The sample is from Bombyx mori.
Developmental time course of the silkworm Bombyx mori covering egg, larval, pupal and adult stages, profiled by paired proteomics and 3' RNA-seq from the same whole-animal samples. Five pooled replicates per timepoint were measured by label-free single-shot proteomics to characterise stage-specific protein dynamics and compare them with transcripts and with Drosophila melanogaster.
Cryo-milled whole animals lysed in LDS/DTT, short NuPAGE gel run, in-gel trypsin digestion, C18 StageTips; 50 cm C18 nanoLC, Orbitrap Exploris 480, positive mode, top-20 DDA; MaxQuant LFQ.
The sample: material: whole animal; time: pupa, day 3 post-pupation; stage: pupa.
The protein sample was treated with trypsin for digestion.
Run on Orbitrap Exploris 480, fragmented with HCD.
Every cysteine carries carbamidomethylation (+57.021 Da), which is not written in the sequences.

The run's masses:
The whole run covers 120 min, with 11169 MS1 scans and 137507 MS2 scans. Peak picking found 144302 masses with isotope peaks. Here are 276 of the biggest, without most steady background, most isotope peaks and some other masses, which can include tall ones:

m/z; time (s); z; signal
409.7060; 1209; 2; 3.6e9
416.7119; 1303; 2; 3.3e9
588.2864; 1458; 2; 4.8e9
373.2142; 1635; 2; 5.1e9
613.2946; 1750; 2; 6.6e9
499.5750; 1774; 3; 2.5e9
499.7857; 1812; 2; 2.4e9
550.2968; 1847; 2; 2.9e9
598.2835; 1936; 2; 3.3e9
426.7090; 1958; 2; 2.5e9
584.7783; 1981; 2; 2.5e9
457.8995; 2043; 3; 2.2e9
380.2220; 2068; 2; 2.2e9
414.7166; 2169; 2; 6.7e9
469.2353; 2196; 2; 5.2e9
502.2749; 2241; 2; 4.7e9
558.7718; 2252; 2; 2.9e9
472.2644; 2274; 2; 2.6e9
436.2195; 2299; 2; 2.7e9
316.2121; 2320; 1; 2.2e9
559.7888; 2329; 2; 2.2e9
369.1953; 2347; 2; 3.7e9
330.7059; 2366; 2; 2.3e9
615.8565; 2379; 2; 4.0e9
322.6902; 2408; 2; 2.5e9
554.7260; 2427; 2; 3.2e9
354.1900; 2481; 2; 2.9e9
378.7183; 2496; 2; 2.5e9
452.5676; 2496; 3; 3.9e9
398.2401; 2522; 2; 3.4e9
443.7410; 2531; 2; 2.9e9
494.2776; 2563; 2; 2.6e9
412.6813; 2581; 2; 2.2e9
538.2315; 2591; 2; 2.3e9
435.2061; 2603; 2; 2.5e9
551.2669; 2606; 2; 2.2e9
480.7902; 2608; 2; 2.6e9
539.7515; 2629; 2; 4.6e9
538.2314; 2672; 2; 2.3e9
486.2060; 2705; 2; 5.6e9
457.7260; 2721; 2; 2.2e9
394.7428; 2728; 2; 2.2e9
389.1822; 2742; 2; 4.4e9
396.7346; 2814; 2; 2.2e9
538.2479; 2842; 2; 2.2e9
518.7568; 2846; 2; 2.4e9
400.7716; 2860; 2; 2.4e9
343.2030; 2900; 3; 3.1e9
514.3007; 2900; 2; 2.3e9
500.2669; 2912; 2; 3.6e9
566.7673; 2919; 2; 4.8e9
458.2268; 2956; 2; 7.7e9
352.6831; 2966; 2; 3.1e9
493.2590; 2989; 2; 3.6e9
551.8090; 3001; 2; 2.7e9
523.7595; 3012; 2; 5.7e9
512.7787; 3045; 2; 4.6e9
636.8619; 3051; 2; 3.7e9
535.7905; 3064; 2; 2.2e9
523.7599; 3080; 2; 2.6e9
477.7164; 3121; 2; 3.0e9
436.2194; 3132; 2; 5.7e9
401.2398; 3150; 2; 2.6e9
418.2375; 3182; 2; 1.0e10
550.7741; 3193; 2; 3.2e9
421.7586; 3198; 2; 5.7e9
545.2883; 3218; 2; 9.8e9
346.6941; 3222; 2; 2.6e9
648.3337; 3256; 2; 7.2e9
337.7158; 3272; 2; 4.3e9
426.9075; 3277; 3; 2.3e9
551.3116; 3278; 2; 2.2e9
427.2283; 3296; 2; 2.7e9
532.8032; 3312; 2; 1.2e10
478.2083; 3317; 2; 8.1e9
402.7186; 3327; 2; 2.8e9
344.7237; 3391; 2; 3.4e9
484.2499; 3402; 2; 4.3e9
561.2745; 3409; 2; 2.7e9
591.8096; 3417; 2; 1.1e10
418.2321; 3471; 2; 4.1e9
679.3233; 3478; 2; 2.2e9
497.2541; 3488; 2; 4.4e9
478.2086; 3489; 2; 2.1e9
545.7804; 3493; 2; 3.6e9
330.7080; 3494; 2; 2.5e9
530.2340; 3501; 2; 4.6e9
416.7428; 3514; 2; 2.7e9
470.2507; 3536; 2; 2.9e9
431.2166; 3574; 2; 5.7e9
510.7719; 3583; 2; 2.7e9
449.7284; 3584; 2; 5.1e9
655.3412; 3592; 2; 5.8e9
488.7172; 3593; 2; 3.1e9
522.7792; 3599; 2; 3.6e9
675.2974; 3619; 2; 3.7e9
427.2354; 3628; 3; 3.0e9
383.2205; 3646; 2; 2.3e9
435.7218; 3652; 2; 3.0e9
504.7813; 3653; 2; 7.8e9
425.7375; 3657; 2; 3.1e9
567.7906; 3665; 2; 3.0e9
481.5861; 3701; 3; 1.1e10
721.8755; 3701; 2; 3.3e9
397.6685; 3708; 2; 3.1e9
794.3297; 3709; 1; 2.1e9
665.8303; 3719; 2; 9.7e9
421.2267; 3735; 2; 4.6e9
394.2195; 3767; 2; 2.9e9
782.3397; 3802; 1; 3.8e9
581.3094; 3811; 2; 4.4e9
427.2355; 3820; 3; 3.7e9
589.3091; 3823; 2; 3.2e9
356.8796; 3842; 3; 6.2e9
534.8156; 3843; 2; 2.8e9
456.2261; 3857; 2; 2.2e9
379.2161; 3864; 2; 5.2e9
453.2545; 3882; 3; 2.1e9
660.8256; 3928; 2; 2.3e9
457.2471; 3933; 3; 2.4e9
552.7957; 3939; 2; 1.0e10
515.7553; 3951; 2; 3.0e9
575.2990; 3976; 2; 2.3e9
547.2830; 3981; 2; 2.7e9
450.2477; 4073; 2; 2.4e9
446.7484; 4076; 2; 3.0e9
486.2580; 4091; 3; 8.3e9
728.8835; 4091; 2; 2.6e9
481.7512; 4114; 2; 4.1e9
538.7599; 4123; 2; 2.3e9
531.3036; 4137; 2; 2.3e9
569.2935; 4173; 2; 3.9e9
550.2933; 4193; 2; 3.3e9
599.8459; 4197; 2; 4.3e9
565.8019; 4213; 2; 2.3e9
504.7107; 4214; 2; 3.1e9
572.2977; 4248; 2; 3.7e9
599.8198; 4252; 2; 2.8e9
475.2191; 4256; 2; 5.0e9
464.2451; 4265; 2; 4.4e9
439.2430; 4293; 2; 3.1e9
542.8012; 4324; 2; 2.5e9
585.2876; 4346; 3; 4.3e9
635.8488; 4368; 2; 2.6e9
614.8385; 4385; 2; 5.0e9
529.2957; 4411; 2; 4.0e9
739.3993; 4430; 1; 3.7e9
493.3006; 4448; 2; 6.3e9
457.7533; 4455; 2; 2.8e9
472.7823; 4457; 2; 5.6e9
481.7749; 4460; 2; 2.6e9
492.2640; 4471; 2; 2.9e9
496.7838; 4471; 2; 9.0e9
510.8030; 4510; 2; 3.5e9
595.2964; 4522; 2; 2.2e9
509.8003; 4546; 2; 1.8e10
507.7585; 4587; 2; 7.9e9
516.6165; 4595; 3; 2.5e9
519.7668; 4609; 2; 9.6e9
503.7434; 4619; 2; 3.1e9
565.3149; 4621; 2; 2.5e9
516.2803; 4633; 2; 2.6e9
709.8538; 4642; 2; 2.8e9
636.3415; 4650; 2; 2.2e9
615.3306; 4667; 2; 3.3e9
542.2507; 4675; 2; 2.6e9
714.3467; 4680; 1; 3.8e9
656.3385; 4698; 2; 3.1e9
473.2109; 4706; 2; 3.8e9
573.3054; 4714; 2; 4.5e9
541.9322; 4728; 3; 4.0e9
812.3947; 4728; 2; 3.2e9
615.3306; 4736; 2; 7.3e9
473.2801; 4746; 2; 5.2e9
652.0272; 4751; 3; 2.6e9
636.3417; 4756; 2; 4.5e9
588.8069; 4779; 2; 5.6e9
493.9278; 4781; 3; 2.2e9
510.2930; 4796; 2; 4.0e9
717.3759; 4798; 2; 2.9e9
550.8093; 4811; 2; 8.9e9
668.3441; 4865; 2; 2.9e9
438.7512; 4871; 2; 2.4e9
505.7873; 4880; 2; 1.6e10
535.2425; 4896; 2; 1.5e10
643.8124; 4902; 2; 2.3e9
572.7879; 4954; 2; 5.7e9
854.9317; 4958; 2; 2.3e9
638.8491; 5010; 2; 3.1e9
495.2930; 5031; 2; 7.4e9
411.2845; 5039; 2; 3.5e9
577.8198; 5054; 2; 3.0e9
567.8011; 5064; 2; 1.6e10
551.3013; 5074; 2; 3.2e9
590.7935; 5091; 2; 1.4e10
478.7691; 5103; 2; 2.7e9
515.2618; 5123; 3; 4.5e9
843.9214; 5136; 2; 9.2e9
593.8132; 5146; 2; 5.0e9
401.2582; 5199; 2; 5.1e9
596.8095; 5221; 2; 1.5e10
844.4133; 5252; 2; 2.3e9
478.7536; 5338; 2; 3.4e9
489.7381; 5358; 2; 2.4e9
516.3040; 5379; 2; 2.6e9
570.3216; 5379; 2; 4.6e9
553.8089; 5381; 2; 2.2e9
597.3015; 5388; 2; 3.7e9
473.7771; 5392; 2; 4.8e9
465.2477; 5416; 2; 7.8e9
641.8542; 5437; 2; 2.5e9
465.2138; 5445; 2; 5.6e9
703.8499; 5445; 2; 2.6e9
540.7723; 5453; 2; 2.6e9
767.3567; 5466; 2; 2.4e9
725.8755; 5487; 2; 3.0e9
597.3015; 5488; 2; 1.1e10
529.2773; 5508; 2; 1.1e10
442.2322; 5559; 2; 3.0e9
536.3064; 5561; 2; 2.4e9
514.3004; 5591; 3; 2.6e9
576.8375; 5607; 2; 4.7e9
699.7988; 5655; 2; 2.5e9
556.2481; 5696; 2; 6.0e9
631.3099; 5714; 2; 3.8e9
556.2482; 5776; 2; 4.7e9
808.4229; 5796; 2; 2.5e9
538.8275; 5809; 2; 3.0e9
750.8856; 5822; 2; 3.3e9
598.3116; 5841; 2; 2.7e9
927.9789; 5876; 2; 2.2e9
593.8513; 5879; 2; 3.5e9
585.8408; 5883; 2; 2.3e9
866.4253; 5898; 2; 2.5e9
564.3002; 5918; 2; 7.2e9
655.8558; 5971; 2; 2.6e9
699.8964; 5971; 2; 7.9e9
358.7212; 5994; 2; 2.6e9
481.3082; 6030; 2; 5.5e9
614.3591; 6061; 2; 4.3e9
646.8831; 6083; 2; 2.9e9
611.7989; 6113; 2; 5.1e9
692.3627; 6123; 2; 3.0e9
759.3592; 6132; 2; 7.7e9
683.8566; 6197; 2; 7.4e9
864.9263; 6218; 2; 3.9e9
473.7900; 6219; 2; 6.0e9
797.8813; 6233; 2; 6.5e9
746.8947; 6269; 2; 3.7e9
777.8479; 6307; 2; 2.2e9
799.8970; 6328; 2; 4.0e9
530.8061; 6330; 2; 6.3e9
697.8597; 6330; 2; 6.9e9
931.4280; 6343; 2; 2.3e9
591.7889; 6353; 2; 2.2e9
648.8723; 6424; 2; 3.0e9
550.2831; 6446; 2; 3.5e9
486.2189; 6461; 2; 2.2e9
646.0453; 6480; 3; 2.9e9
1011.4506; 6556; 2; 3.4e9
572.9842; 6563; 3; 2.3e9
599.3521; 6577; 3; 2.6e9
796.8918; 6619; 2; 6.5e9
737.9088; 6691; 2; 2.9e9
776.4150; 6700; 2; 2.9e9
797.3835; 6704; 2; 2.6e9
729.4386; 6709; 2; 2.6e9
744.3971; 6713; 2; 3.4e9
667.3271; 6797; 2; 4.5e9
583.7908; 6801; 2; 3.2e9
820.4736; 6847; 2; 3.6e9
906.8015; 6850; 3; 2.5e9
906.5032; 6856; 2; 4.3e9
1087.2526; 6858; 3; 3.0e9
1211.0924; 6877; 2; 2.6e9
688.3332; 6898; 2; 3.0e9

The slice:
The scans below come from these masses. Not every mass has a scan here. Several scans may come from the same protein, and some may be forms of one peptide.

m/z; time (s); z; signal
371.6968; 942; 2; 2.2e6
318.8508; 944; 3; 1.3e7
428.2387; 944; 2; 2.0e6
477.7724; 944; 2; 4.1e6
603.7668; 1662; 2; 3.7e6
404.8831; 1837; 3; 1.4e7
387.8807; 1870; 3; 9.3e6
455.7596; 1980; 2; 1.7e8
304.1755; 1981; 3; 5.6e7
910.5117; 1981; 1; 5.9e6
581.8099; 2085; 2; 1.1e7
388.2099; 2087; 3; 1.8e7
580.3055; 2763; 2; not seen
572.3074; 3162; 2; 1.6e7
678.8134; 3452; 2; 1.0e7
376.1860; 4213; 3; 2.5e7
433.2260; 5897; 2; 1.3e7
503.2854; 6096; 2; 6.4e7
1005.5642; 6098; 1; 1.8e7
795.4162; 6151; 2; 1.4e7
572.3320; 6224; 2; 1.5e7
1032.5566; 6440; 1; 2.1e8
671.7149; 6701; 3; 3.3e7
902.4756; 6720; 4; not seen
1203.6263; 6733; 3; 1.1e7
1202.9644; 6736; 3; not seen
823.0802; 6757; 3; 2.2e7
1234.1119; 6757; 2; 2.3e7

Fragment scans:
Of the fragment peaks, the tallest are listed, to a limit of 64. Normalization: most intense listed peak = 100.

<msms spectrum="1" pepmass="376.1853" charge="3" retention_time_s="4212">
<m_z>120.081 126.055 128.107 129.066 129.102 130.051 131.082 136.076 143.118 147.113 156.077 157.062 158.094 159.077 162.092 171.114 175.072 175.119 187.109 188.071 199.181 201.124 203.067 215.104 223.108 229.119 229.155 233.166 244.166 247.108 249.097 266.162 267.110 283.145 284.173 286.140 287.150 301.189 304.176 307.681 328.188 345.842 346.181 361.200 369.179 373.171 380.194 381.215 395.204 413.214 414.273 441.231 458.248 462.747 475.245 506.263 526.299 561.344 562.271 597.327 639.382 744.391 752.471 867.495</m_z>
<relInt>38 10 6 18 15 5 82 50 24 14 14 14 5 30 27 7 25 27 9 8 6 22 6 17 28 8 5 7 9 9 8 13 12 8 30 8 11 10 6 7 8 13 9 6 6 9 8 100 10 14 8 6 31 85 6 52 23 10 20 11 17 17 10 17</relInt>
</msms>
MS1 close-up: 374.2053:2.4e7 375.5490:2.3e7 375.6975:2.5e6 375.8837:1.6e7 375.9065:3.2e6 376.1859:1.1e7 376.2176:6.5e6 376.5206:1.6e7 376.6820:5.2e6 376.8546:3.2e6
Call: unassigned

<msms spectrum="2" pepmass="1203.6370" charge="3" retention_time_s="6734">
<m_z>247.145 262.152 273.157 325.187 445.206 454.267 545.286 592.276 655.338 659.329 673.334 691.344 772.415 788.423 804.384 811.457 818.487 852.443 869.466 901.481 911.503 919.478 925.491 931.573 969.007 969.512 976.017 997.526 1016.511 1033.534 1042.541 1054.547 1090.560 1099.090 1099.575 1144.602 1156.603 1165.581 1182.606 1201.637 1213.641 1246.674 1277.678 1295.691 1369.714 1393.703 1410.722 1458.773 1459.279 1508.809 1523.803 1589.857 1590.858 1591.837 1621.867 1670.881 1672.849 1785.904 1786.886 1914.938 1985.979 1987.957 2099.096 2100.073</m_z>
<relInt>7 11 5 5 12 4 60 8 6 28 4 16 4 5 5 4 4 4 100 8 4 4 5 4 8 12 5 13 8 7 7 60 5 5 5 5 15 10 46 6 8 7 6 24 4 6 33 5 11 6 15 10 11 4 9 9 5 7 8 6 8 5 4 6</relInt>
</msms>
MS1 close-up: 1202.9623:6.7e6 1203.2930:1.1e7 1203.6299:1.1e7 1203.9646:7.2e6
Call: VFN[+0.9840]GSGKPIDKGPPILAEDFLDIQGQPINPWSR with an M+2 precursor
Estimated probability: 0.90
Fragment annotation: 247.145: b2+, 262.152: y2+, 273.157: internal SGK, 325.187: internal PIN, 454.267: internal KPID, 545.286: y4+, 659.329: y5+, 673.334: b7-H2O+, 691.344: b7+, 772.415: y6+, 811.457: b16++, 852.443: y7-NH3+, 869.466: y7+, 901.481: b9+, 911.503: b18++, 969.007: b19++, 969.512: b19++ M+1, 997.526: y8+, 1016.511: b10+, 1033.534: b20-H2O++, 1042.541: b20++, 1054.547: y9+, 1090.560: b21-NH3++, 1099.090: b21++, 1144.602: b11+, 1156.603: b22++, 1165.581: y10-NH3+, 1182.606: y10+, 1201.637: b12+, 1277.678: y11-H2O+, 1295.691: y11+, 1369.714: b26++, 1393.703: y12-NH3+, 1410.722: y12+, 1458.773: y26++, 1459.279: y26++ M+1, 1508.809: b15+, 1523.803: y13+, 1670.881: y14+, 1785.904: y15+, 1914.938: y16+, 1985.979: y17+

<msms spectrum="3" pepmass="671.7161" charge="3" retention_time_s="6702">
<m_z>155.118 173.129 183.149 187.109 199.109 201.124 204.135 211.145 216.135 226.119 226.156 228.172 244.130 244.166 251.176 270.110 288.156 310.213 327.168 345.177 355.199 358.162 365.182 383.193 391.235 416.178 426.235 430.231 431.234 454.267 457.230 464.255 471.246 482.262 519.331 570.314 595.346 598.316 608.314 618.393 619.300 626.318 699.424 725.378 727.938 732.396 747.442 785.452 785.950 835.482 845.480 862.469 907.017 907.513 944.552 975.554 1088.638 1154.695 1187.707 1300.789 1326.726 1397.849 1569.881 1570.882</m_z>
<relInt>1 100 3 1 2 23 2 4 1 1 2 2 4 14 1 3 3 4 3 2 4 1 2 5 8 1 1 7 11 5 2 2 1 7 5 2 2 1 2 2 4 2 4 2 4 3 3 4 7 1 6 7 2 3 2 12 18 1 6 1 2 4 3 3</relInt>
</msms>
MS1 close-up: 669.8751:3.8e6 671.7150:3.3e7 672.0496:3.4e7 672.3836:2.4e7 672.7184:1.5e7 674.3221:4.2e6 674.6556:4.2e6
Call: TVSGVN[+0.9840]GPLVILDEVKFPK
Estimated probability: 0.99
Fragment annotation: 173.129: a2+, 183.149: internal PL-CO, 187.109: internal VS, 201.124: b2+, 211.145: internal PL, 226.119: internal VSG-H2O, 226.156: y2-H2O+, 228.172: internal VK, 244.130: internal VSG, 244.166: y2+, 270.110: internal N[+0.9840]GP, 288.156: b3+, 310.213: internal PLV, 327.168: b4-H2O+, 345.177: b4+, 358.162: internal LDE, 383.193: internal N[+0.9840]GPL, 391.235: y3+, 426.235: b5-H2O+, 457.230: internal LDEV, 471.246: internal ILDE, 519.331: y4+, 618.393: y5+, 699.424: y12++, 727.938: y13++, 747.442: y6+, 785.452: y14++, 785.950: y14++ M+1, 862.469: y7+, 907.017: y17++, 907.513: y17++ M+1, 975.554: y8+, 1088.638: y9+, 1187.707: y10+, 1300.789: y11+, 1397.849: y12+, 1569.881: y14+, 1570.882: y14+ M+1

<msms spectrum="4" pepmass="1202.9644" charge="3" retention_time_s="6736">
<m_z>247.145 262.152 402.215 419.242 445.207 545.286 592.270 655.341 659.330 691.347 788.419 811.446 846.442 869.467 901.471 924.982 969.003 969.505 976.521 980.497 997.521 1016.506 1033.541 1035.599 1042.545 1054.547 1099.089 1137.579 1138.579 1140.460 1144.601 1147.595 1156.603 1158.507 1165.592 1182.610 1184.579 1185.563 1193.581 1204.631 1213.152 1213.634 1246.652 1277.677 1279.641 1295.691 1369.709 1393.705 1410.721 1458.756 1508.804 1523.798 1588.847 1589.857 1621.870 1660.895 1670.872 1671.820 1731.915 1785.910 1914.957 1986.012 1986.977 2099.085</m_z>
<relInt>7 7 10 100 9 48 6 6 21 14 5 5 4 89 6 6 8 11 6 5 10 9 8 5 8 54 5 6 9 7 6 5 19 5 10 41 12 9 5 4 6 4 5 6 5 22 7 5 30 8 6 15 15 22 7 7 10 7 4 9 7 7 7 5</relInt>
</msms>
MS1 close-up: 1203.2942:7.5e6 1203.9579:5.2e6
Call: VFN[+0.9840]GSGKPIDKGPPILAEDFLDIQGQPINPWSR
Estimated probability: 0.90
Fragment annotation: 247.145: b2+, 262.152: y2+, 545.286: y4+, 659.330: y5+, 691.347: b7+, 811.446: b16++, 869.467: y7+, 901.471: b9+, 969.003: b19++, 969.505: b19++ M+1, 980.497: y8-NH3+, 997.521: y8+, 1016.506: b10+, 1033.541: b20-H2O++, 1042.545: b20++, 1054.547: y9+, 1099.089: b21++, 1144.601: b11+, 1147.595: b22-H2O++, 1156.603: b22++, 1165.592: y10-NH3+, 1182.610: y10+, 1184.579: b12-NH3+, 1204.631: b23-NH3++, 1213.152: b23++, 1277.677: y11-H2O+, 1295.691: y11+, 1369.709: b26++, 1393.705: y12-NH3+, 1410.721: y12+, 1458.756: y26++, 1508.804: b15+, 1523.798: y13+, 1621.870: b16+, 1670.872: y14+, 1785.910: y15+, 1914.957: y16+, 2099.085: y18+

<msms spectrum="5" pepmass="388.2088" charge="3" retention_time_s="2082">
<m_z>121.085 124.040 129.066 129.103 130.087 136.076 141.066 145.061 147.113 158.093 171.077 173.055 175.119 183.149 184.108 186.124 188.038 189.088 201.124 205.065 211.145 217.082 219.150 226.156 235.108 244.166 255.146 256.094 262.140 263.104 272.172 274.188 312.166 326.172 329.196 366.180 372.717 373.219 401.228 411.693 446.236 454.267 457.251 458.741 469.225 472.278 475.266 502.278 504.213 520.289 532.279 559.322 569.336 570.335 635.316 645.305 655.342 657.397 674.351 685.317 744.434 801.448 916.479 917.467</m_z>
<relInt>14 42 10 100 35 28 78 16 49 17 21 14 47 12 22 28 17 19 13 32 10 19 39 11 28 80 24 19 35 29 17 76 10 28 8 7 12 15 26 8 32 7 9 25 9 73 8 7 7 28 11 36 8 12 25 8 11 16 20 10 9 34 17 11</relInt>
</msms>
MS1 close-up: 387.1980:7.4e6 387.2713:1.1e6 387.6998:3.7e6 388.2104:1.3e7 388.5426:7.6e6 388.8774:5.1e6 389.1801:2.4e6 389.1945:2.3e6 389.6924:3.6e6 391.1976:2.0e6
Call: VFN[+0.9840]GSGKPIDK
Estimated probability: 0.99
Fragment annotation: 129.103: y1-H2O+, 130.087: y1-NH3+, 147.113: y1+, 219.150: a2+, 262.140: y2+, 326.172: internal PID, 372.717: y7++, 401.228: y8++, 454.267: y4-H2O+, 458.741: y9++, 472.278: y4+, 532.279: y10++, 657.397: y6+, 744.434: y7+, 801.448: y8+, 916.479: y9+

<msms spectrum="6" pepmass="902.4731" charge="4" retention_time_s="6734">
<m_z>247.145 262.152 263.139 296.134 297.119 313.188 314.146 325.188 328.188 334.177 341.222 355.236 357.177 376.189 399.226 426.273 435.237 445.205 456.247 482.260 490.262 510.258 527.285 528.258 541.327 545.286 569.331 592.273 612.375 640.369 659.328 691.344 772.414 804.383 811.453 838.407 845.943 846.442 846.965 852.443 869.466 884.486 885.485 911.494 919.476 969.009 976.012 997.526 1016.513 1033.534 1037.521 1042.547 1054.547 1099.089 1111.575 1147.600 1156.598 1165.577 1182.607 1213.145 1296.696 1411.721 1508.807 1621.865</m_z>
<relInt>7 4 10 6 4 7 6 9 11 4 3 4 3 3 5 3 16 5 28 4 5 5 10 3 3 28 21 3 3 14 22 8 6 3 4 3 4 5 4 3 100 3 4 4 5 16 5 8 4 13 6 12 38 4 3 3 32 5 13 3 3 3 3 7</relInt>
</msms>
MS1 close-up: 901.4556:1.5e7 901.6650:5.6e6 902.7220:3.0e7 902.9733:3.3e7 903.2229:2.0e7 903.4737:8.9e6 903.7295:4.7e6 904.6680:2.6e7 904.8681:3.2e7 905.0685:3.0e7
Same neutral mass as scan 4, in a different charge state and at about the same time. Shared peaks include that scan's b23++, y2+, y4+, y5+, y7+, y8+, y9+ and y10+.
Call: VFN[+0.9840]GSGKPIDKGPPILAEDFLDIQGQPINPWSR
Estimated probability: 0.90
Fragment annotation: 247.145: b2+, 262.152: y2+, 314.146: internal QGQ, 325.188: internal PIN, 334.177: a3+, 357.177: internal DIQ, 376.189: internal DFL, 435.237: y7++, 490.262: y8-H2O++, 528.258: y4-NH3+, 545.286: y4+, 659.328: y5+, 691.344: b7+, 772.414: y6+, 811.453: b16++, 852.443: y7-NH3+, 869.466: y7+, 911.494: b18++, 969.009: b19++, 997.526: y8+, 1016.513: b10+, 1033.534: b20-H2O++, 1037.521: y9-NH3+, 1042.547: b20++, 1054.547: y9+, 1099.089: b21++, 1147.600: b22-H2O++, 1156.598: b22++, 1165.577: y10-NH3+, 1182.607: y10+, 1213.145: b23++, 1508.807: b15+

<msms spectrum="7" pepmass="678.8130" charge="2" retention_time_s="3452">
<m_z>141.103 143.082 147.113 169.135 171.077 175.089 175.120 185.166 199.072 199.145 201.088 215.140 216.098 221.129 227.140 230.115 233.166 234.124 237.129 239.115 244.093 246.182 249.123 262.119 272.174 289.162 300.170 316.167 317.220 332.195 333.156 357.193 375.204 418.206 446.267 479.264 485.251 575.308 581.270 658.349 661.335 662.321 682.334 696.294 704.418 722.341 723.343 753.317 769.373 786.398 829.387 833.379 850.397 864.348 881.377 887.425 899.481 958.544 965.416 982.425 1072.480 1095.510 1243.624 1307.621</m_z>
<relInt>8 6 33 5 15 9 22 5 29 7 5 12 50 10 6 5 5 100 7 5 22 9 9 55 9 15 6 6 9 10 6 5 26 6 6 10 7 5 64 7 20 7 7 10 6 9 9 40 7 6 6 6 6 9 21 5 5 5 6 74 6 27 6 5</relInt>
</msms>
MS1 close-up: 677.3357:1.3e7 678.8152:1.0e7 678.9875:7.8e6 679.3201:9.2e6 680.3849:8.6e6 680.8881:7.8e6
Call: NFITQGN[+0.9840]YENR
Estimated probability: 0.99
Fragment annotation: 175.120: y1+, 215.140: internal IT, 216.098: internal EN-CO, 230.115: internal TQ, 234.124: a2+, 244.093: internal EN, 262.119: b2+, 289.162: y2+, 357.193: b3-H2O+, 375.204: b3+, 418.206: y3+, 581.270: y4+, 661.335: b6+, 696.294: y5+, 753.317: y6+, 864.348: y7-NH3+, 881.377: y7+, 982.425: y8+, 1095.510: y9+

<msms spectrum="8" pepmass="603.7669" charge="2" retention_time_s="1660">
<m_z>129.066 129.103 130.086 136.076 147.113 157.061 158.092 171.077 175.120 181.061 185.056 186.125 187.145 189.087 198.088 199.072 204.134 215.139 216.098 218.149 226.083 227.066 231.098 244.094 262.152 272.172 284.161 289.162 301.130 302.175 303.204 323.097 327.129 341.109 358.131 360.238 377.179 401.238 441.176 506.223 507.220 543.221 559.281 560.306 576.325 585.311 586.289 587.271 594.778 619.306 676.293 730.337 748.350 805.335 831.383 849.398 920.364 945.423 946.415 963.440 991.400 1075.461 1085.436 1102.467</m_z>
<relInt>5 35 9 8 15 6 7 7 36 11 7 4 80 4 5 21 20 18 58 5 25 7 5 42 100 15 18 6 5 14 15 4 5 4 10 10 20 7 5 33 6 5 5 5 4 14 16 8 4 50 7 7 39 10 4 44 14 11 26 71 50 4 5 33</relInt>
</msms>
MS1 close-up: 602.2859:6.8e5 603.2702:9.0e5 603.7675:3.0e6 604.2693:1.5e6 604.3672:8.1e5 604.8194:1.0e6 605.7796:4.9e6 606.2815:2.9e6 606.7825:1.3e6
Call: NENTEIEDSR
Estimated probability: 0.99
Fragment annotation: 158.092: y1-NH3+, 175.120: y1+, 216.098: a2+, 226.083: b2-H2O+, 227.066: b2-NH3+, 231.098: internal TE, 244.094: b2+, 262.152: y2+, 341.109: b3-NH3+, 377.179: y3+, 441.176: b4-H2O+, 506.223: y4+, 619.306: y5+, 730.337: y6-H2O+, 748.350: y6+, 831.383: y7-H2O+, 849.398: y7+, 945.423: y8-H2O+, 946.415: y8-NH3+, 963.440: y8+, 1075.461: y9-NH3+

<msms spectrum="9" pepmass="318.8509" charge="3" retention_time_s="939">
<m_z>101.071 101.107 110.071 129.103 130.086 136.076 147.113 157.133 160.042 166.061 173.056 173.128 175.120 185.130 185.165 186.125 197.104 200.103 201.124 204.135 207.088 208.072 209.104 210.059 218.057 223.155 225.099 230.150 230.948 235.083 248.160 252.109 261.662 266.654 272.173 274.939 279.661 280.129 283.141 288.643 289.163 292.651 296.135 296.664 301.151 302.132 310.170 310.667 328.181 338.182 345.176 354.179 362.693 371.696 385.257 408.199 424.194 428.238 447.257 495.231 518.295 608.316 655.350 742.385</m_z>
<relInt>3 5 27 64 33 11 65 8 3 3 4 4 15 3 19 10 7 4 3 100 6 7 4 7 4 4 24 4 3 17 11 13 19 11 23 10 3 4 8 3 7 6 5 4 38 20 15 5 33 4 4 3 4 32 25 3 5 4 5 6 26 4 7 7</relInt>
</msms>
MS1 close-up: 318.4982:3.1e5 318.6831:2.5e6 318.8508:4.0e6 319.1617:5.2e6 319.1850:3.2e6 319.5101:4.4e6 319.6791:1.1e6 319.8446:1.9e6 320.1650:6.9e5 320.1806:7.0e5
Call: VISHAQATK
Estimated probability: 0.99
Fragment annotation: 101.071: imm(Q), 101.107: imm(K), 110.071: imm(H), 129.103: y1-H2O+, 130.086: y1-NH3+, 147.113: y1+, 185.165: a2+, 230.150: y2-H2O+, 248.160: y2+, 283.141: internal QAT-H2O, 296.135: internal SHA, 301.151: internal QAT, 328.181: y6++, 338.182: internal ISH, 362.693: y7-H2O++, 371.696: y7++, 408.199: internal HAQA, 424.194: internal SHAQ, 428.238: y8++, 447.257: y4+, 518.295: y5+, 655.350: y6+, 742.385: y7+

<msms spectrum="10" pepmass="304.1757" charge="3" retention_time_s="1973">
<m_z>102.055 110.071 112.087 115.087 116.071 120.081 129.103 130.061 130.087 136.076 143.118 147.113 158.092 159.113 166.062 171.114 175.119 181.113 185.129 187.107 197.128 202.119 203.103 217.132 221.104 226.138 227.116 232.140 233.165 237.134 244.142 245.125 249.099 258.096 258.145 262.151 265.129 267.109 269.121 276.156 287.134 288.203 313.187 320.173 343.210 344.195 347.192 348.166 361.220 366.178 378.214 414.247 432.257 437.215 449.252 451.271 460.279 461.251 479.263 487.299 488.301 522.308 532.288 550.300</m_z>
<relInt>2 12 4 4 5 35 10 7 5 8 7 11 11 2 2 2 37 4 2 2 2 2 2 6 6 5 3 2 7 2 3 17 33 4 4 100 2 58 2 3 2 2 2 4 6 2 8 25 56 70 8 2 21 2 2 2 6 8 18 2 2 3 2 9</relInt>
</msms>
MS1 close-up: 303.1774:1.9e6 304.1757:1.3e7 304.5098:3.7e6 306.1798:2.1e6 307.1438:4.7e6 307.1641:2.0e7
Call: EHVLAVSR
Estimated probability: 0.99
Fragment annotation: 102.055: a1+, 110.071: imm(H), 112.087: imm(R-NH3), 143.118: internal AV-CO, 158.092: y1-NH3+, 159.113: internal VS-CO, 171.114: internal AV, 175.119: y1+, 181.113: y3++, 185.129: internal LA, 187.107: internal VS, 237.134: internal HV, 244.142: y2-H2O+, 245.125: y2-NH3+, 249.099: b2-H2O+, 258.145: internal AVS, 262.151: y2+, 267.109: b2+, 343.210: y3-H2O+, 344.195: y3-NH3+, 348.166: b3-H2O+, 361.220: y3+, 366.178: b3+, 414.247: y4-H2O+, 432.257: y4+, 461.251: b4-H2O+, 479.263: b4+, 522.308: a5+, 532.288: b5-H2O+, 550.300: b5+

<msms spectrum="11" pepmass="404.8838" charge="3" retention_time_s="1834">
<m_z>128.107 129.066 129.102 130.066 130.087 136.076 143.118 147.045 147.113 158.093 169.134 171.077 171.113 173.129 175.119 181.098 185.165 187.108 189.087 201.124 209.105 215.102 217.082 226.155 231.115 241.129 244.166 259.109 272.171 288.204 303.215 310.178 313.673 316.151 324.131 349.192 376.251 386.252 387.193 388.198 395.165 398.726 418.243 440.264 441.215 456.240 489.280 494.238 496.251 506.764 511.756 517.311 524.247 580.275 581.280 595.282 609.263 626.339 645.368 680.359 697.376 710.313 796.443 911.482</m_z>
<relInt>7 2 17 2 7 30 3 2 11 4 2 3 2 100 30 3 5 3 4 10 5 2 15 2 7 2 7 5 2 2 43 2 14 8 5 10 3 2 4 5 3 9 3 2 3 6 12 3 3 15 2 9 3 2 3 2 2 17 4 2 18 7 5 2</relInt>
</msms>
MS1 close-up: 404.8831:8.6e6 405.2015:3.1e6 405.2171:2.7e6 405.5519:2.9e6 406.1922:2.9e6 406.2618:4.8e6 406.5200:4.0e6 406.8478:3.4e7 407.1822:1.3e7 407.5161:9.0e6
Call: SITDVAHADKR
Estimated probability: 0.99
Fragment annotation: 143.118: internal VA-CO, 158.093: y1-NH3+, 171.113: internal VA, 173.129: a2+, 175.119: y1+, 187.108: internal DV-CO, 189.087: internal TD-CO, 201.124: b2+, 209.105: internal AH, 215.102: internal DV, 217.082: internal TD, 303.215: y2+, 313.673: y5++, 316.151: internal TDV, 324.131: internal HAD, 349.192: y6++, 398.726: y7++, 418.243: y3+, 456.240: y8++, 489.280: y4+, 506.764: y9++, 626.339: y5+, 697.376: y6+, 796.443: y7+

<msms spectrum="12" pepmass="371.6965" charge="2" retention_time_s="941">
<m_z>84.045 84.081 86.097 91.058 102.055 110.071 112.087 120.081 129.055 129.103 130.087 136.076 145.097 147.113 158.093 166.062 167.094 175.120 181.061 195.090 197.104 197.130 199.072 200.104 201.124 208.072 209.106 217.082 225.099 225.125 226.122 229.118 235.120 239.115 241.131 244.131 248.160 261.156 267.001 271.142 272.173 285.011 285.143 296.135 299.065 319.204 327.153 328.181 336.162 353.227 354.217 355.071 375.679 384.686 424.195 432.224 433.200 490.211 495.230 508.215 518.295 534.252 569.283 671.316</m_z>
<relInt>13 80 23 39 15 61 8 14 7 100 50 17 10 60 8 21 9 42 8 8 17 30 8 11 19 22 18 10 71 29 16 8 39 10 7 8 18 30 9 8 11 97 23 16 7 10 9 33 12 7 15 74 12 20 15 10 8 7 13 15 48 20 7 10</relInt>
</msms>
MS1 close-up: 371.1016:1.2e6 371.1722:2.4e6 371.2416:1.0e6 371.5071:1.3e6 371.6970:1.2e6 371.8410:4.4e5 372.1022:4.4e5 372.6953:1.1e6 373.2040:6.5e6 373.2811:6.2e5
Against scan 9, the neutral mass is about 212.15 Da lighter. The two peak together, so the shorter may have broken off the longer in the ion source. Shared peaks include that scan's y1+, y2+, y5+ and y6++.
Call: SHAQATK
Estimated probability: 0.99
Fragment annotation: 84.045: imm(Q-NH3), 84.081: imm(K-NH3), 110.071: imm(H), 129.103: y1-H2O+, 130.087: y1-NH3+, 147.113: y1+, 197.104: a2+, 225.099: b2+, 239.115: b5-H2O++, 248.160: y2+, 271.142: internal AQA, 296.135: b3+, 328.181: y6++, 424.195: b4+, 495.230: b5+, 518.295: y5+

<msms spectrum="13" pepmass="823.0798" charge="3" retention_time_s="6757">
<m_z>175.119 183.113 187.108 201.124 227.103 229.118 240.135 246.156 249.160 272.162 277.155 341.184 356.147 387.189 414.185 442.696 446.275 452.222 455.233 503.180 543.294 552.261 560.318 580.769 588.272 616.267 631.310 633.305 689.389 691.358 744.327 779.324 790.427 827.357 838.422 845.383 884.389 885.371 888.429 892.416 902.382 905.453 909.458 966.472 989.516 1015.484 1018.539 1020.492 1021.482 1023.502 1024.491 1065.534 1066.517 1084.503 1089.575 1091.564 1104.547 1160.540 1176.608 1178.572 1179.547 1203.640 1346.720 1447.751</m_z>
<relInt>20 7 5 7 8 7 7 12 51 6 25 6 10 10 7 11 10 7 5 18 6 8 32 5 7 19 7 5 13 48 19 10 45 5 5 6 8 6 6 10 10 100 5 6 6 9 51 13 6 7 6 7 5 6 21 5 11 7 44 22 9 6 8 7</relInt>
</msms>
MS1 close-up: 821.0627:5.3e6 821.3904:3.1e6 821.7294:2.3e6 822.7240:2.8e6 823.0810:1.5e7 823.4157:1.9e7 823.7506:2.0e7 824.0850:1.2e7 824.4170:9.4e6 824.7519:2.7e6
Call: IYPEEM[+15.9949]IQTGISAIDVMNSIAR
Estimated probability: 0.99
Fragment annotation: 175.119: y1+, 183.113: internal IS-H2O, 201.124: internal IS, 227.103: internal PE, 229.118: internal ID, 246.156: y2+, 249.160: a2+, 272.162: internal TGI, 277.155: b2+, 356.147: internal PEE, 387.189: internal SAID, 446.275: y4+, 503.180: internal PEEM[+15.9949], 543.294: y5-NH3+, 560.318: y5+, 616.267: internal PEEM[+15.9949]I, 691.358: y6+, 744.327: internal PEEM[+15.9949]IQ, 779.324: b6+, 790.427: y7+, 888.429: y8-NH3+, 892.416: b7+, 905.453: y8+, 1018.539: y9+, 1089.575: y10+, 1160.540: b10-H2O+, 1176.608: y11+, 1346.720: y13+, 1447.751: y14+

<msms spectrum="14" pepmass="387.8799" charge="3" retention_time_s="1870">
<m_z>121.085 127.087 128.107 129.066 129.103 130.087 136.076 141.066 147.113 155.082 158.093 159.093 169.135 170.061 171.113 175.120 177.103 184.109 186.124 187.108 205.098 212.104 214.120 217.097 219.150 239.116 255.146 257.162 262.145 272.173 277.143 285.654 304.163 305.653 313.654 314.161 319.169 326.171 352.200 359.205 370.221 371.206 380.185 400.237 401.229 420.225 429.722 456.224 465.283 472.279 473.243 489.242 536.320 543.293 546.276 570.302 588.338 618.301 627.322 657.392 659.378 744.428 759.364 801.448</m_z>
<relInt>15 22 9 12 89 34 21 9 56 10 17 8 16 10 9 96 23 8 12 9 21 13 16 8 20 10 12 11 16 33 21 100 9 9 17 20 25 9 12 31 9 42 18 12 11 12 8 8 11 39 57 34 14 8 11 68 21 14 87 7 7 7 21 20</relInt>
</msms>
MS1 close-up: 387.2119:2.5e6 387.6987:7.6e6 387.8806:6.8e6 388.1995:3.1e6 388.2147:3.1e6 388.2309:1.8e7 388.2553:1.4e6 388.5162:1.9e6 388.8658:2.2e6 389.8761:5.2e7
Compared with scan 5, the neutral mass is about 0.99 Da lighter. Recurring here: that scan's y1+, y2+, y4+, y6+, y7+, y8+ and y8++.
Call: VFNGSGKPIDK
Estimated probability: 0.90
Fragment annotation: 129.103: y1-H2O+, 130.087: y1-NH3+, 147.113: y1+, 219.150: a2+, 262.145: y2+, 401.229: y8++, 472.279: y4+, 657.392: y6+, 744.428: y7+, 801.448: y8+

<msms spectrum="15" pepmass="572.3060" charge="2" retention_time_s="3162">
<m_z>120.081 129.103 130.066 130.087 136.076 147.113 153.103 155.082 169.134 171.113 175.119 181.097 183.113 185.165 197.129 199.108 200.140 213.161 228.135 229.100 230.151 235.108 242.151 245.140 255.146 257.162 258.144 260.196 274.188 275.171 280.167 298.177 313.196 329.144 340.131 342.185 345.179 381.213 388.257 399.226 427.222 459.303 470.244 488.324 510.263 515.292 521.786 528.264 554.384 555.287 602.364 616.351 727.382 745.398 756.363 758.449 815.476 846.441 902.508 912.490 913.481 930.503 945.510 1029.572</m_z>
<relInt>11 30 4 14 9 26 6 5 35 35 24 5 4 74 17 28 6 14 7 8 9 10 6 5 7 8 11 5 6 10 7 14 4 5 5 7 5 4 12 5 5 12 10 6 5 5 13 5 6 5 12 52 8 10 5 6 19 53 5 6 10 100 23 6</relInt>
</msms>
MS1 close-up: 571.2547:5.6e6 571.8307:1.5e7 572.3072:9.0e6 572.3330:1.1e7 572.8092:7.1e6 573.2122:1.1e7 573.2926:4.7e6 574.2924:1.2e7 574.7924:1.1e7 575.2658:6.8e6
Call: TPVTEPMLQK
Estimated probability: 0.99
Fragment annotation: 129.103: y1-H2O+, 130.087: y1-NH3+, 147.113: y1+, 171.113: a2+, 181.097: b2-H2O+, 199.108: b2+, 257.162: y2-H2O+, 258.144: y2-NH3+, 275.171: y2+, 280.167: b3-H2O+, 298.177: b3+, 342.185: internal PML, 381.213: b4-H2O+, 388.257: y3+, 399.226: b4+, 427.222: internal PVTE, 470.244: internal PMLQ, 510.263: b5-H2O+, 521.786: y9++, 528.264: b5+, 616.351: y5+, 727.382: y6-H2O+, 745.398: y6+, 756.363: b7+, 846.441: y7+, 945.510: y8+

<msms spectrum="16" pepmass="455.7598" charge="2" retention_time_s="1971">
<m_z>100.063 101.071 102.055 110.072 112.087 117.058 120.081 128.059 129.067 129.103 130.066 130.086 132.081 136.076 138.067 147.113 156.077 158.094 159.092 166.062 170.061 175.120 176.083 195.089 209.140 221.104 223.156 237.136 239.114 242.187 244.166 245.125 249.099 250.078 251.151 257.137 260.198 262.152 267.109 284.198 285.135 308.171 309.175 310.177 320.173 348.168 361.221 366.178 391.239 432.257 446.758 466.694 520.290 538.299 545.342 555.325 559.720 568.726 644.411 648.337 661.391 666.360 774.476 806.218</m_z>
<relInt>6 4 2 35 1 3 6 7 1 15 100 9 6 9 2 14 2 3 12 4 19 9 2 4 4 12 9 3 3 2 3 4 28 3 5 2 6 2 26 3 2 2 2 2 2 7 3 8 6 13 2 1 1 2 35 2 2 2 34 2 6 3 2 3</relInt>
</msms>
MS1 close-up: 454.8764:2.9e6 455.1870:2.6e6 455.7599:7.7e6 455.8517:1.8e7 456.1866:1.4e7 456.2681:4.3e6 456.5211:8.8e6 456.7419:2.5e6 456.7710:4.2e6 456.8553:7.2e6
The same neutral mass as scan 10, at another charge and at about the same time. Recurring here: that scan's b2+, b3+, y1+, y2+, y3+ and y4+.
Call: EHVLAVSR
Estimated probability: 0.99
Fragment annotation: 102.055: a1+, 110.072: imm(H), 112.087: imm(R-NH3), 158.094: y1-NH3+, 175.120: y1+, 209.140: internal HV-CO, 237.136: internal HV, 239.114: a2+, 245.125: y2-NH3+, 249.099: b2-H2O+, 262.152: y2+, 267.109: b2+, 284.198: internal VLA, 348.168: b3-H2O+, 361.221: y3+, 366.178: b3+, 391.239: y7++, 432.257: y4+, 446.758: precursor-H2O++, 545.342: y5+, 644.411: y6+

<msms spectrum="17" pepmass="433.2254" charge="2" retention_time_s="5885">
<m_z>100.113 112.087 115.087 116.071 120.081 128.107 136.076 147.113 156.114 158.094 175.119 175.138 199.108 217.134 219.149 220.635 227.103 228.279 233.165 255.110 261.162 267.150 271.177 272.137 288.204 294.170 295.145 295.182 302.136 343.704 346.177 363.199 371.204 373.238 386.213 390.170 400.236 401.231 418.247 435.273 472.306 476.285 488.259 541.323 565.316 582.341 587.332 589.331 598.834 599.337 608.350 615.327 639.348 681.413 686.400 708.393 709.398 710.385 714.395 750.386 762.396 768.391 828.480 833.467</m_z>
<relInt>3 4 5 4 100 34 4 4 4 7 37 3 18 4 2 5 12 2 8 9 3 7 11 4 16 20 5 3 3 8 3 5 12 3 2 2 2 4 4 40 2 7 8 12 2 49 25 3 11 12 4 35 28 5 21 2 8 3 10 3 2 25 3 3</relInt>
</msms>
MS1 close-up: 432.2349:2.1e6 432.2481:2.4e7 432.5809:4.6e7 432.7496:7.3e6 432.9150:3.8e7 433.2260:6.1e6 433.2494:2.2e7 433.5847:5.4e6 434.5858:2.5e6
Call: none found

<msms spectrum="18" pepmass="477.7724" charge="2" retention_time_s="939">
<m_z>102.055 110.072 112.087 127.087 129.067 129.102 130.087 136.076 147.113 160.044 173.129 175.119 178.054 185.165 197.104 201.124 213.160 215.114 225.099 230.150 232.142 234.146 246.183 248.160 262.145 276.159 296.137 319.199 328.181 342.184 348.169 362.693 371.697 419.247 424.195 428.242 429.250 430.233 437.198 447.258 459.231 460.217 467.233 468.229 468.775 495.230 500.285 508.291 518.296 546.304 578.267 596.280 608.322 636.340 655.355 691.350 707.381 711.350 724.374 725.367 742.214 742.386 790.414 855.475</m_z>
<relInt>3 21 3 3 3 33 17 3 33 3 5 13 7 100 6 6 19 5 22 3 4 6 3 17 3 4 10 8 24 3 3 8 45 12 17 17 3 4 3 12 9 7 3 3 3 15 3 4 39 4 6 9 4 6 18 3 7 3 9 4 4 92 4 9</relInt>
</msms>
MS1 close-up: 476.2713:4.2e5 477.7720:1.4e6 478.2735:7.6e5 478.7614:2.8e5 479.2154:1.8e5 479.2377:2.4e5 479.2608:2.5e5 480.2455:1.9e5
Same neutral mass as scan 9, at another charge and at about the same time. Shared peaks include scan 9's y2+, y4+, y5+, y6+, y6++, y7+, y7++ and y8++.
Call: VISHAQATK
Estimated probability: 0.99
Fragment annotation: 110.072: imm(H), 129.102: y1-H2O+, 130.087: y1-NH3+, 147.113: y1+, 173.129: internal IS-CO, 185.165: a2+, 197.104: internal SH-CO, 201.124: internal IS, 213.160: b2+, 225.099: internal SH, 230.150: y2-H2O+, 248.160: y2+, 296.137: internal SHA, 319.199: y3+, 328.181: y6++, 362.693: y7-H2O++, 371.697: y7++, 419.247: b4-H2O+, 424.195: internal SHAQ, 428.242: y8++, 429.250: y4-H2O+, 430.233: y4-NH3+, 447.258: y4+, 468.775: precursor-H2O++, 500.285: y5-H2O+, 508.291: b5+, 518.296: y5+, 655.355: y6+, 707.381: b7+, 724.374: y7-H2O+, 725.367: y7-NH3+, 742.386: y7+, 790.414: b8-H2O+, 855.475: y8+

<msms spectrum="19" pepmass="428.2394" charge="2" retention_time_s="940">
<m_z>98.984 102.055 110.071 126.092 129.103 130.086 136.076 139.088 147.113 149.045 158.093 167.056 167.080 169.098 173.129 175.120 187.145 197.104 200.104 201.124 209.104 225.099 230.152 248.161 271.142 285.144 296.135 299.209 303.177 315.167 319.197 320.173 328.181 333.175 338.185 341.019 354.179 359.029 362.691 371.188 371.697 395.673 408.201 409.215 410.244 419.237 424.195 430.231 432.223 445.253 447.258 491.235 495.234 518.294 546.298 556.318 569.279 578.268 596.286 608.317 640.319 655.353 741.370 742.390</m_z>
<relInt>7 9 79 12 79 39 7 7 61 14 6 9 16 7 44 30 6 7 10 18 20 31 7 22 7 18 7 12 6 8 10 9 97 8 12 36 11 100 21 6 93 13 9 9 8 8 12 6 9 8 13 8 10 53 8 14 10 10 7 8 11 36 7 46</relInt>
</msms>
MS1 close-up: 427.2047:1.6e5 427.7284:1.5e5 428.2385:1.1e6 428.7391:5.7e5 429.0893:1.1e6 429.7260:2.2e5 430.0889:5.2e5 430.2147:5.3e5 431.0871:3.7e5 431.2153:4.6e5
Compared with scan 18, this peptide measures about 99.07 Da lighter. The two peak together, so the shorter may have broken off the longer in the ion source. Recurring here: that scan's y2+, y3+, y4+, y5+, y6+, y6++, y7+ and y7++. Moved by the same mass: that scan's b7+ to 608.317 (b6+ here).
Call: ISHAQATK
Estimated probability: 0.99
Fragment annotation: 110.071: imm(H), 129.103: y1-H2O+, 130.086: y1-NH3+, 147.113: y1+, 173.129: a2+, 197.104: internal SH-CO, 200.104: internal AQ, 201.124: b2+, 209.104: internal HA, 225.099: internal SH, 230.152: y2-H2O+, 248.161: y2+, 271.142: internal AQA, 296.135: internal SHA, 319.197: y3+, 320.173: b3-H2O+, 328.181: y6++, 338.185: b3+, 362.691: y7-H2O++, 371.697: y7++, 408.201: internal HAQA, 419.237: precursor-H2O++, 424.195: internal SHAQ, 430.231: y4-NH3+, 447.258: y4+, 518.294: y5+, 608.317: b6+, 655.353: y6+, 742.390: y7+

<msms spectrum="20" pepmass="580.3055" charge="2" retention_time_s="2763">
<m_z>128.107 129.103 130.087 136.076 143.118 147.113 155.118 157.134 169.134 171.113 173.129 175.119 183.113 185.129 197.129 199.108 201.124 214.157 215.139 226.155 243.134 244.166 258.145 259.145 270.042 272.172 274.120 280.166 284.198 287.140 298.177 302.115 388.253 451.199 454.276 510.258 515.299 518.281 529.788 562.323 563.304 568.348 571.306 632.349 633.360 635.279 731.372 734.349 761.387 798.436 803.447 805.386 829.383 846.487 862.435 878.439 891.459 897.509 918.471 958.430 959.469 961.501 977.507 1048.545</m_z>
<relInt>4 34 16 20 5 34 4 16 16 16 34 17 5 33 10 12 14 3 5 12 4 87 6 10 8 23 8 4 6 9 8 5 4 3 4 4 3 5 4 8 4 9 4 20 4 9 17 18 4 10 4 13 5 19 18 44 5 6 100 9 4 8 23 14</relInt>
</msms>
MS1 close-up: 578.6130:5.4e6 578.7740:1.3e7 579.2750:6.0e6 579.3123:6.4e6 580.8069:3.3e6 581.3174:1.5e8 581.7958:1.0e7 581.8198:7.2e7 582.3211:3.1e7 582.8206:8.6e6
Compared with scan 15, this peptide measures about 16.00 Da heavier. The peaks in common include that scan's b2+, b3+, y1+ and y3+. Shifted by that mass, divided by the ion's charge: that scan's y5+ to 632.349, y6+ to 761.387, y7+ to 862.435, y8+ to 961.501, y9++ to 529.788.
Call: TPVTEPM[+15.9949]LQK
Estimated probability: 0.99
Fragment annotation: 129.103: y1-H2O+, 130.087: y1-NH3+, 147.113: y1+, 171.113: a2+, 199.108: b2+, 258.145: y2-NH3+, 280.166: b3-H2O+, 298.177: b3+, 388.253: y3+, 510.258: b5-H2O+, 529.788: y9++, 568.348: y5-CH4SO+, 571.306: precursor-H2O++, 632.349: y5+, 761.387: y6+, 798.436: y7-CH4SO+, 862.435: y7+, 897.509: y8-CH4SO+, 961.501: y8+

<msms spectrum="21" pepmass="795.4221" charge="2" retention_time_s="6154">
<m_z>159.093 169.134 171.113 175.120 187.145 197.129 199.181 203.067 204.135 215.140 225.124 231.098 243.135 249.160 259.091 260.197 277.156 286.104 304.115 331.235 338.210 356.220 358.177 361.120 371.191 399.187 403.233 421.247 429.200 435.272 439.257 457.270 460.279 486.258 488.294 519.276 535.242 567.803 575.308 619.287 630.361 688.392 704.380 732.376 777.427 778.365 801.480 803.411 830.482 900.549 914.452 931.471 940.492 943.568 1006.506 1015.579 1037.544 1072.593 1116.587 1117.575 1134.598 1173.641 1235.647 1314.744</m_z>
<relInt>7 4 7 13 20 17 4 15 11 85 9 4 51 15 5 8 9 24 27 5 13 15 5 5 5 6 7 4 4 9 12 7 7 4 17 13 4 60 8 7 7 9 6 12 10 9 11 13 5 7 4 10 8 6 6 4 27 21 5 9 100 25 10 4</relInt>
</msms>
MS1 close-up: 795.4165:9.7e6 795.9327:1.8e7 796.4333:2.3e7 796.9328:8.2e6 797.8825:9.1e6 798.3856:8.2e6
Call: SDTLTGDVLLDEALK
Estimated probability: 0.99
Fragment annotation: 203.067: b2+, 260.197: y2+, 286.104: b3-H2O+, 304.115: b3+, 331.235: y3+, 399.187: b4-H2O+, 429.200: internal LDEA, 460.279: y4+, 575.308: y5+, 688.392: y6+, 801.480: y7+, 900.549: y8+, 1015.579: y9+, 1072.593: y10+, 1173.641: y11+

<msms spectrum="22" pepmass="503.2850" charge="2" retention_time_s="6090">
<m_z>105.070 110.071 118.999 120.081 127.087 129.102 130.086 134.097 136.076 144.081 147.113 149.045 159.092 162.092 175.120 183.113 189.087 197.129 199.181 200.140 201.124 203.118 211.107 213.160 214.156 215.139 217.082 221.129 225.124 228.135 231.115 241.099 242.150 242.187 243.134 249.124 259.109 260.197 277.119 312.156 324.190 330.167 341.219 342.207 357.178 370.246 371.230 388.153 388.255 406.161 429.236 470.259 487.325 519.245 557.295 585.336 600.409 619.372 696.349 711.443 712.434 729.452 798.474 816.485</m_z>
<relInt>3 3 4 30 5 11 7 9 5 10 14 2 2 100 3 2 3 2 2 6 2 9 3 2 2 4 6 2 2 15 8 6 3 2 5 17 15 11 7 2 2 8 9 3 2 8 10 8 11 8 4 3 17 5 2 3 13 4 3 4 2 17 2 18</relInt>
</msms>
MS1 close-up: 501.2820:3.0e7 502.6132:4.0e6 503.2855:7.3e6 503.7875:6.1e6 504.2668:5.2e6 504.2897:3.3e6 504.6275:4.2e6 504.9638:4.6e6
Call: [+42.0106]-FSEIVQLK
Estimated probability: 0.85
Fragment annotation: 120.081: imm(F), 129.102: y1-H2O+, 130.086: y1-NH3+, 147.113: y1+, 162.092: a1+, 189.087: internal SE-CO, 200.140: internal VQ-CO, 213.160: internal IV, 214.156: internal QL-CO, 215.139: internal EI-CO, 217.082: internal SE, 225.124: internal EI-H2O, 228.135: internal VQ, 242.150: internal QL, 242.187: y2-H2O+, 243.134: internal EI, 249.124: a2+, 259.109: b2-H2O+, 260.197: y2+, 277.119: b2+, 312.156: internal SEI-H2O, 330.167: internal SEI, 341.219: internal IVQ, 370.246: y3-H2O+, 371.230: y3-NH3+, 388.153: b3-H2O+, 388.255: y3+, 406.161: b3+, 429.236: internal SEIV, 470.259: internal EIVQ, 487.325: y4+, 519.245: b4+, 600.409: y5+, 711.443: y6-H2O+, 729.452: y6+, 798.474: y7-H2O+, 816.485: y7+

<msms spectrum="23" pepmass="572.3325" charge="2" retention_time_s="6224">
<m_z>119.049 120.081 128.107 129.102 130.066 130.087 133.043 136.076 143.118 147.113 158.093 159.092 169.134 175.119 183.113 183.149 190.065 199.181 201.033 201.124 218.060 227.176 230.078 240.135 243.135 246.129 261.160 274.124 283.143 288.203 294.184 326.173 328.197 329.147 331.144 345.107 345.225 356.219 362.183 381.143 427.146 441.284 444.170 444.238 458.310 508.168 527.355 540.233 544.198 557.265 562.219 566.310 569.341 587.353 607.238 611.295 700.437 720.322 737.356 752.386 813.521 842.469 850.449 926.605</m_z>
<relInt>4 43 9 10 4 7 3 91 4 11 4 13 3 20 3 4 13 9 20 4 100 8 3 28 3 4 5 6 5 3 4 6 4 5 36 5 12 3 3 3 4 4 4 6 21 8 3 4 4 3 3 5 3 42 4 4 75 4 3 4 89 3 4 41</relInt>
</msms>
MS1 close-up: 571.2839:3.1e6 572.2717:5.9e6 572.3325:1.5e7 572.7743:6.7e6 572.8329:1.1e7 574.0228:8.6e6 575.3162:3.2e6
Call: GCILIELGLR
Estimated probability: 0.99
Fragment annotation: 133.043: imm(C(cam)), 158.093: y1-NH3+, 175.119: y1+, 190.065: a2+, 199.181: internal IL-CO, 218.060: b2+, 227.176: internal IL, 243.135: internal IE, 246.129: internal CI-CO, 274.124: internal CI, 288.203: y2+, 328.197: y3-NH3+, 331.144: b3+, 345.225: y3+, 356.219: internal LIE, 441.284: y4-NH3+, 458.310: y4+, 569.341: y5-H2O+, 587.353: y5+, 700.437: y6+, 813.521: y7+, 926.605: y8+

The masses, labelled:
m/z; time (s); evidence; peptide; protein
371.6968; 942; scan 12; SHAQATK; Vacuolar proton pump subunit B (B3VBE3)
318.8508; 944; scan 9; VISHAQATK; Vacuolar proton pump subunit B (B3VBE3)
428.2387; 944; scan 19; ISHAQATK; Vacuolar proton pump subunit B (B3VBE3)
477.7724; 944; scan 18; VISHAQATK; Vacuolar proton pump subunit B (B3VBE3)
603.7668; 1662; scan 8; NENTEIEDSR; Major facilitator superfamily (MFS) profile domain-containing protein (A0A8R2DNR1)
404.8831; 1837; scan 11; SITDVAHADKR; Golgi phosphoprotein 3 (A0A8R2AKS3)
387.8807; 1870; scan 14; VFNGSGKPIDK; Vacuolar proton pump subunit B (B3VBE3)
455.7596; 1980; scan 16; EHVLAVSR; Vacuolar proton pump subunit B (B3VBE3)
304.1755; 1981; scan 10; EHVLAVSR; Vacuolar proton pump subunit B (B3VBE3)
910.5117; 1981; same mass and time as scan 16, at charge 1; EHVLAVSR; Vacuolar proton pump subunit B (B3VBE3)
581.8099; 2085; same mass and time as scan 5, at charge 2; VFN[+0.9840]GSGKPIDK; Vacuolar proton pump subunit B (B3VBE3)
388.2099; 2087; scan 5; VFN[+0.9840]GSGKPIDK; Vacuolar proton pump subunit B (B3VBE3)
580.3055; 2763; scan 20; TPVTEPM[+15.9949]LQK; Major facilitator superfamily (MFS) profile domain-containing protein (A0A8R2DNR1)
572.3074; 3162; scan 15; TPVTEPMLQK; Major facilitator superfamily (MFS) profile domain-containing protein (A0A8R2DNR1)
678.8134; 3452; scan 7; NFITQGN[+0.9840]YENR; Vacuolar proton pump subunit B (B3VBE3)
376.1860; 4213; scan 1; unknown; -
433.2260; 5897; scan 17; unknown; -
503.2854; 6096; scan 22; [+42.0106]-FSEIVQLK; Vacuolar proton pump subunit B (B3VBE3)
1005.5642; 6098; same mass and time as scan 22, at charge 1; [+42.0106]-FSEIVQLK; Vacuolar proton pump subunit B (B3VBE3)
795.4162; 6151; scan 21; SDTLTGDVLLDEALK; Golgi phosphoprotein 3 (A0A8R2AKS3)
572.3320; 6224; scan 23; GCILIELGLR; Golgi phosphoprotein 3 (A0A8R2AKS3)
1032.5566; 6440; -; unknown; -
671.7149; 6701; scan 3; TVSGVN[+0.9840]GPLVILDEVKFPK; Vacuolar proton pump subunit B (B3VBE3)
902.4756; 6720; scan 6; VFN[+0.9840]GSGKPIDKGPPILAEDFLDIQGQPINPWSR; Vacuolar proton pump subunit B (B3VBE3)
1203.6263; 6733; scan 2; VFN[+0.9840]GSGKPIDKGPPILAEDFLDIQGQPINPWSR with an M+2 precursor; Vacuolar proton pump subunit B (B3VBE3)
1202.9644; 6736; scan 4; VFN[+0.9840]GSGKPIDKGPPILAEDFLDIQGQPINPWSR; Vacuolar proton pump subunit B (B3VBE3)
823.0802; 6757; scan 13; IYPEEM[+15.9949]IQTGISAIDVMNSIAR; Vacuolar proton pump subunit B (B3VBE3)
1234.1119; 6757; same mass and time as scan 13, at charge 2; IYPEEM[+15.9949]IQTGISAIDVMNSIAR; Vacuolar proton pump subunit B (B3VBE3)

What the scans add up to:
- Scans 2, 3, 4, 5, 6, 7, 9, 10, 12, 13, 14, 16, 18, 19 and 22: 10 peptides of Vacuolar proton pump subunit B (B3VBE3). These scans cover residues 4-20, 32-58, 114-168 and 445-455 of its 494 residues.
- Scans 8, 15 and 20: 2 peptides of Major facilitator superfamily (MFS) profile domain-containing protein (A0A8R2DNR1). These scans cover residues 11-20 and 220-229 of its 527 residues.
- Scans 11, 21 and 23: 3 peptides of Golgi phosphoprotein 3 (101743324, A0A8R2AKS3). These scans cover residues 78-87, 111-125 and 212-222 of its 285 residues.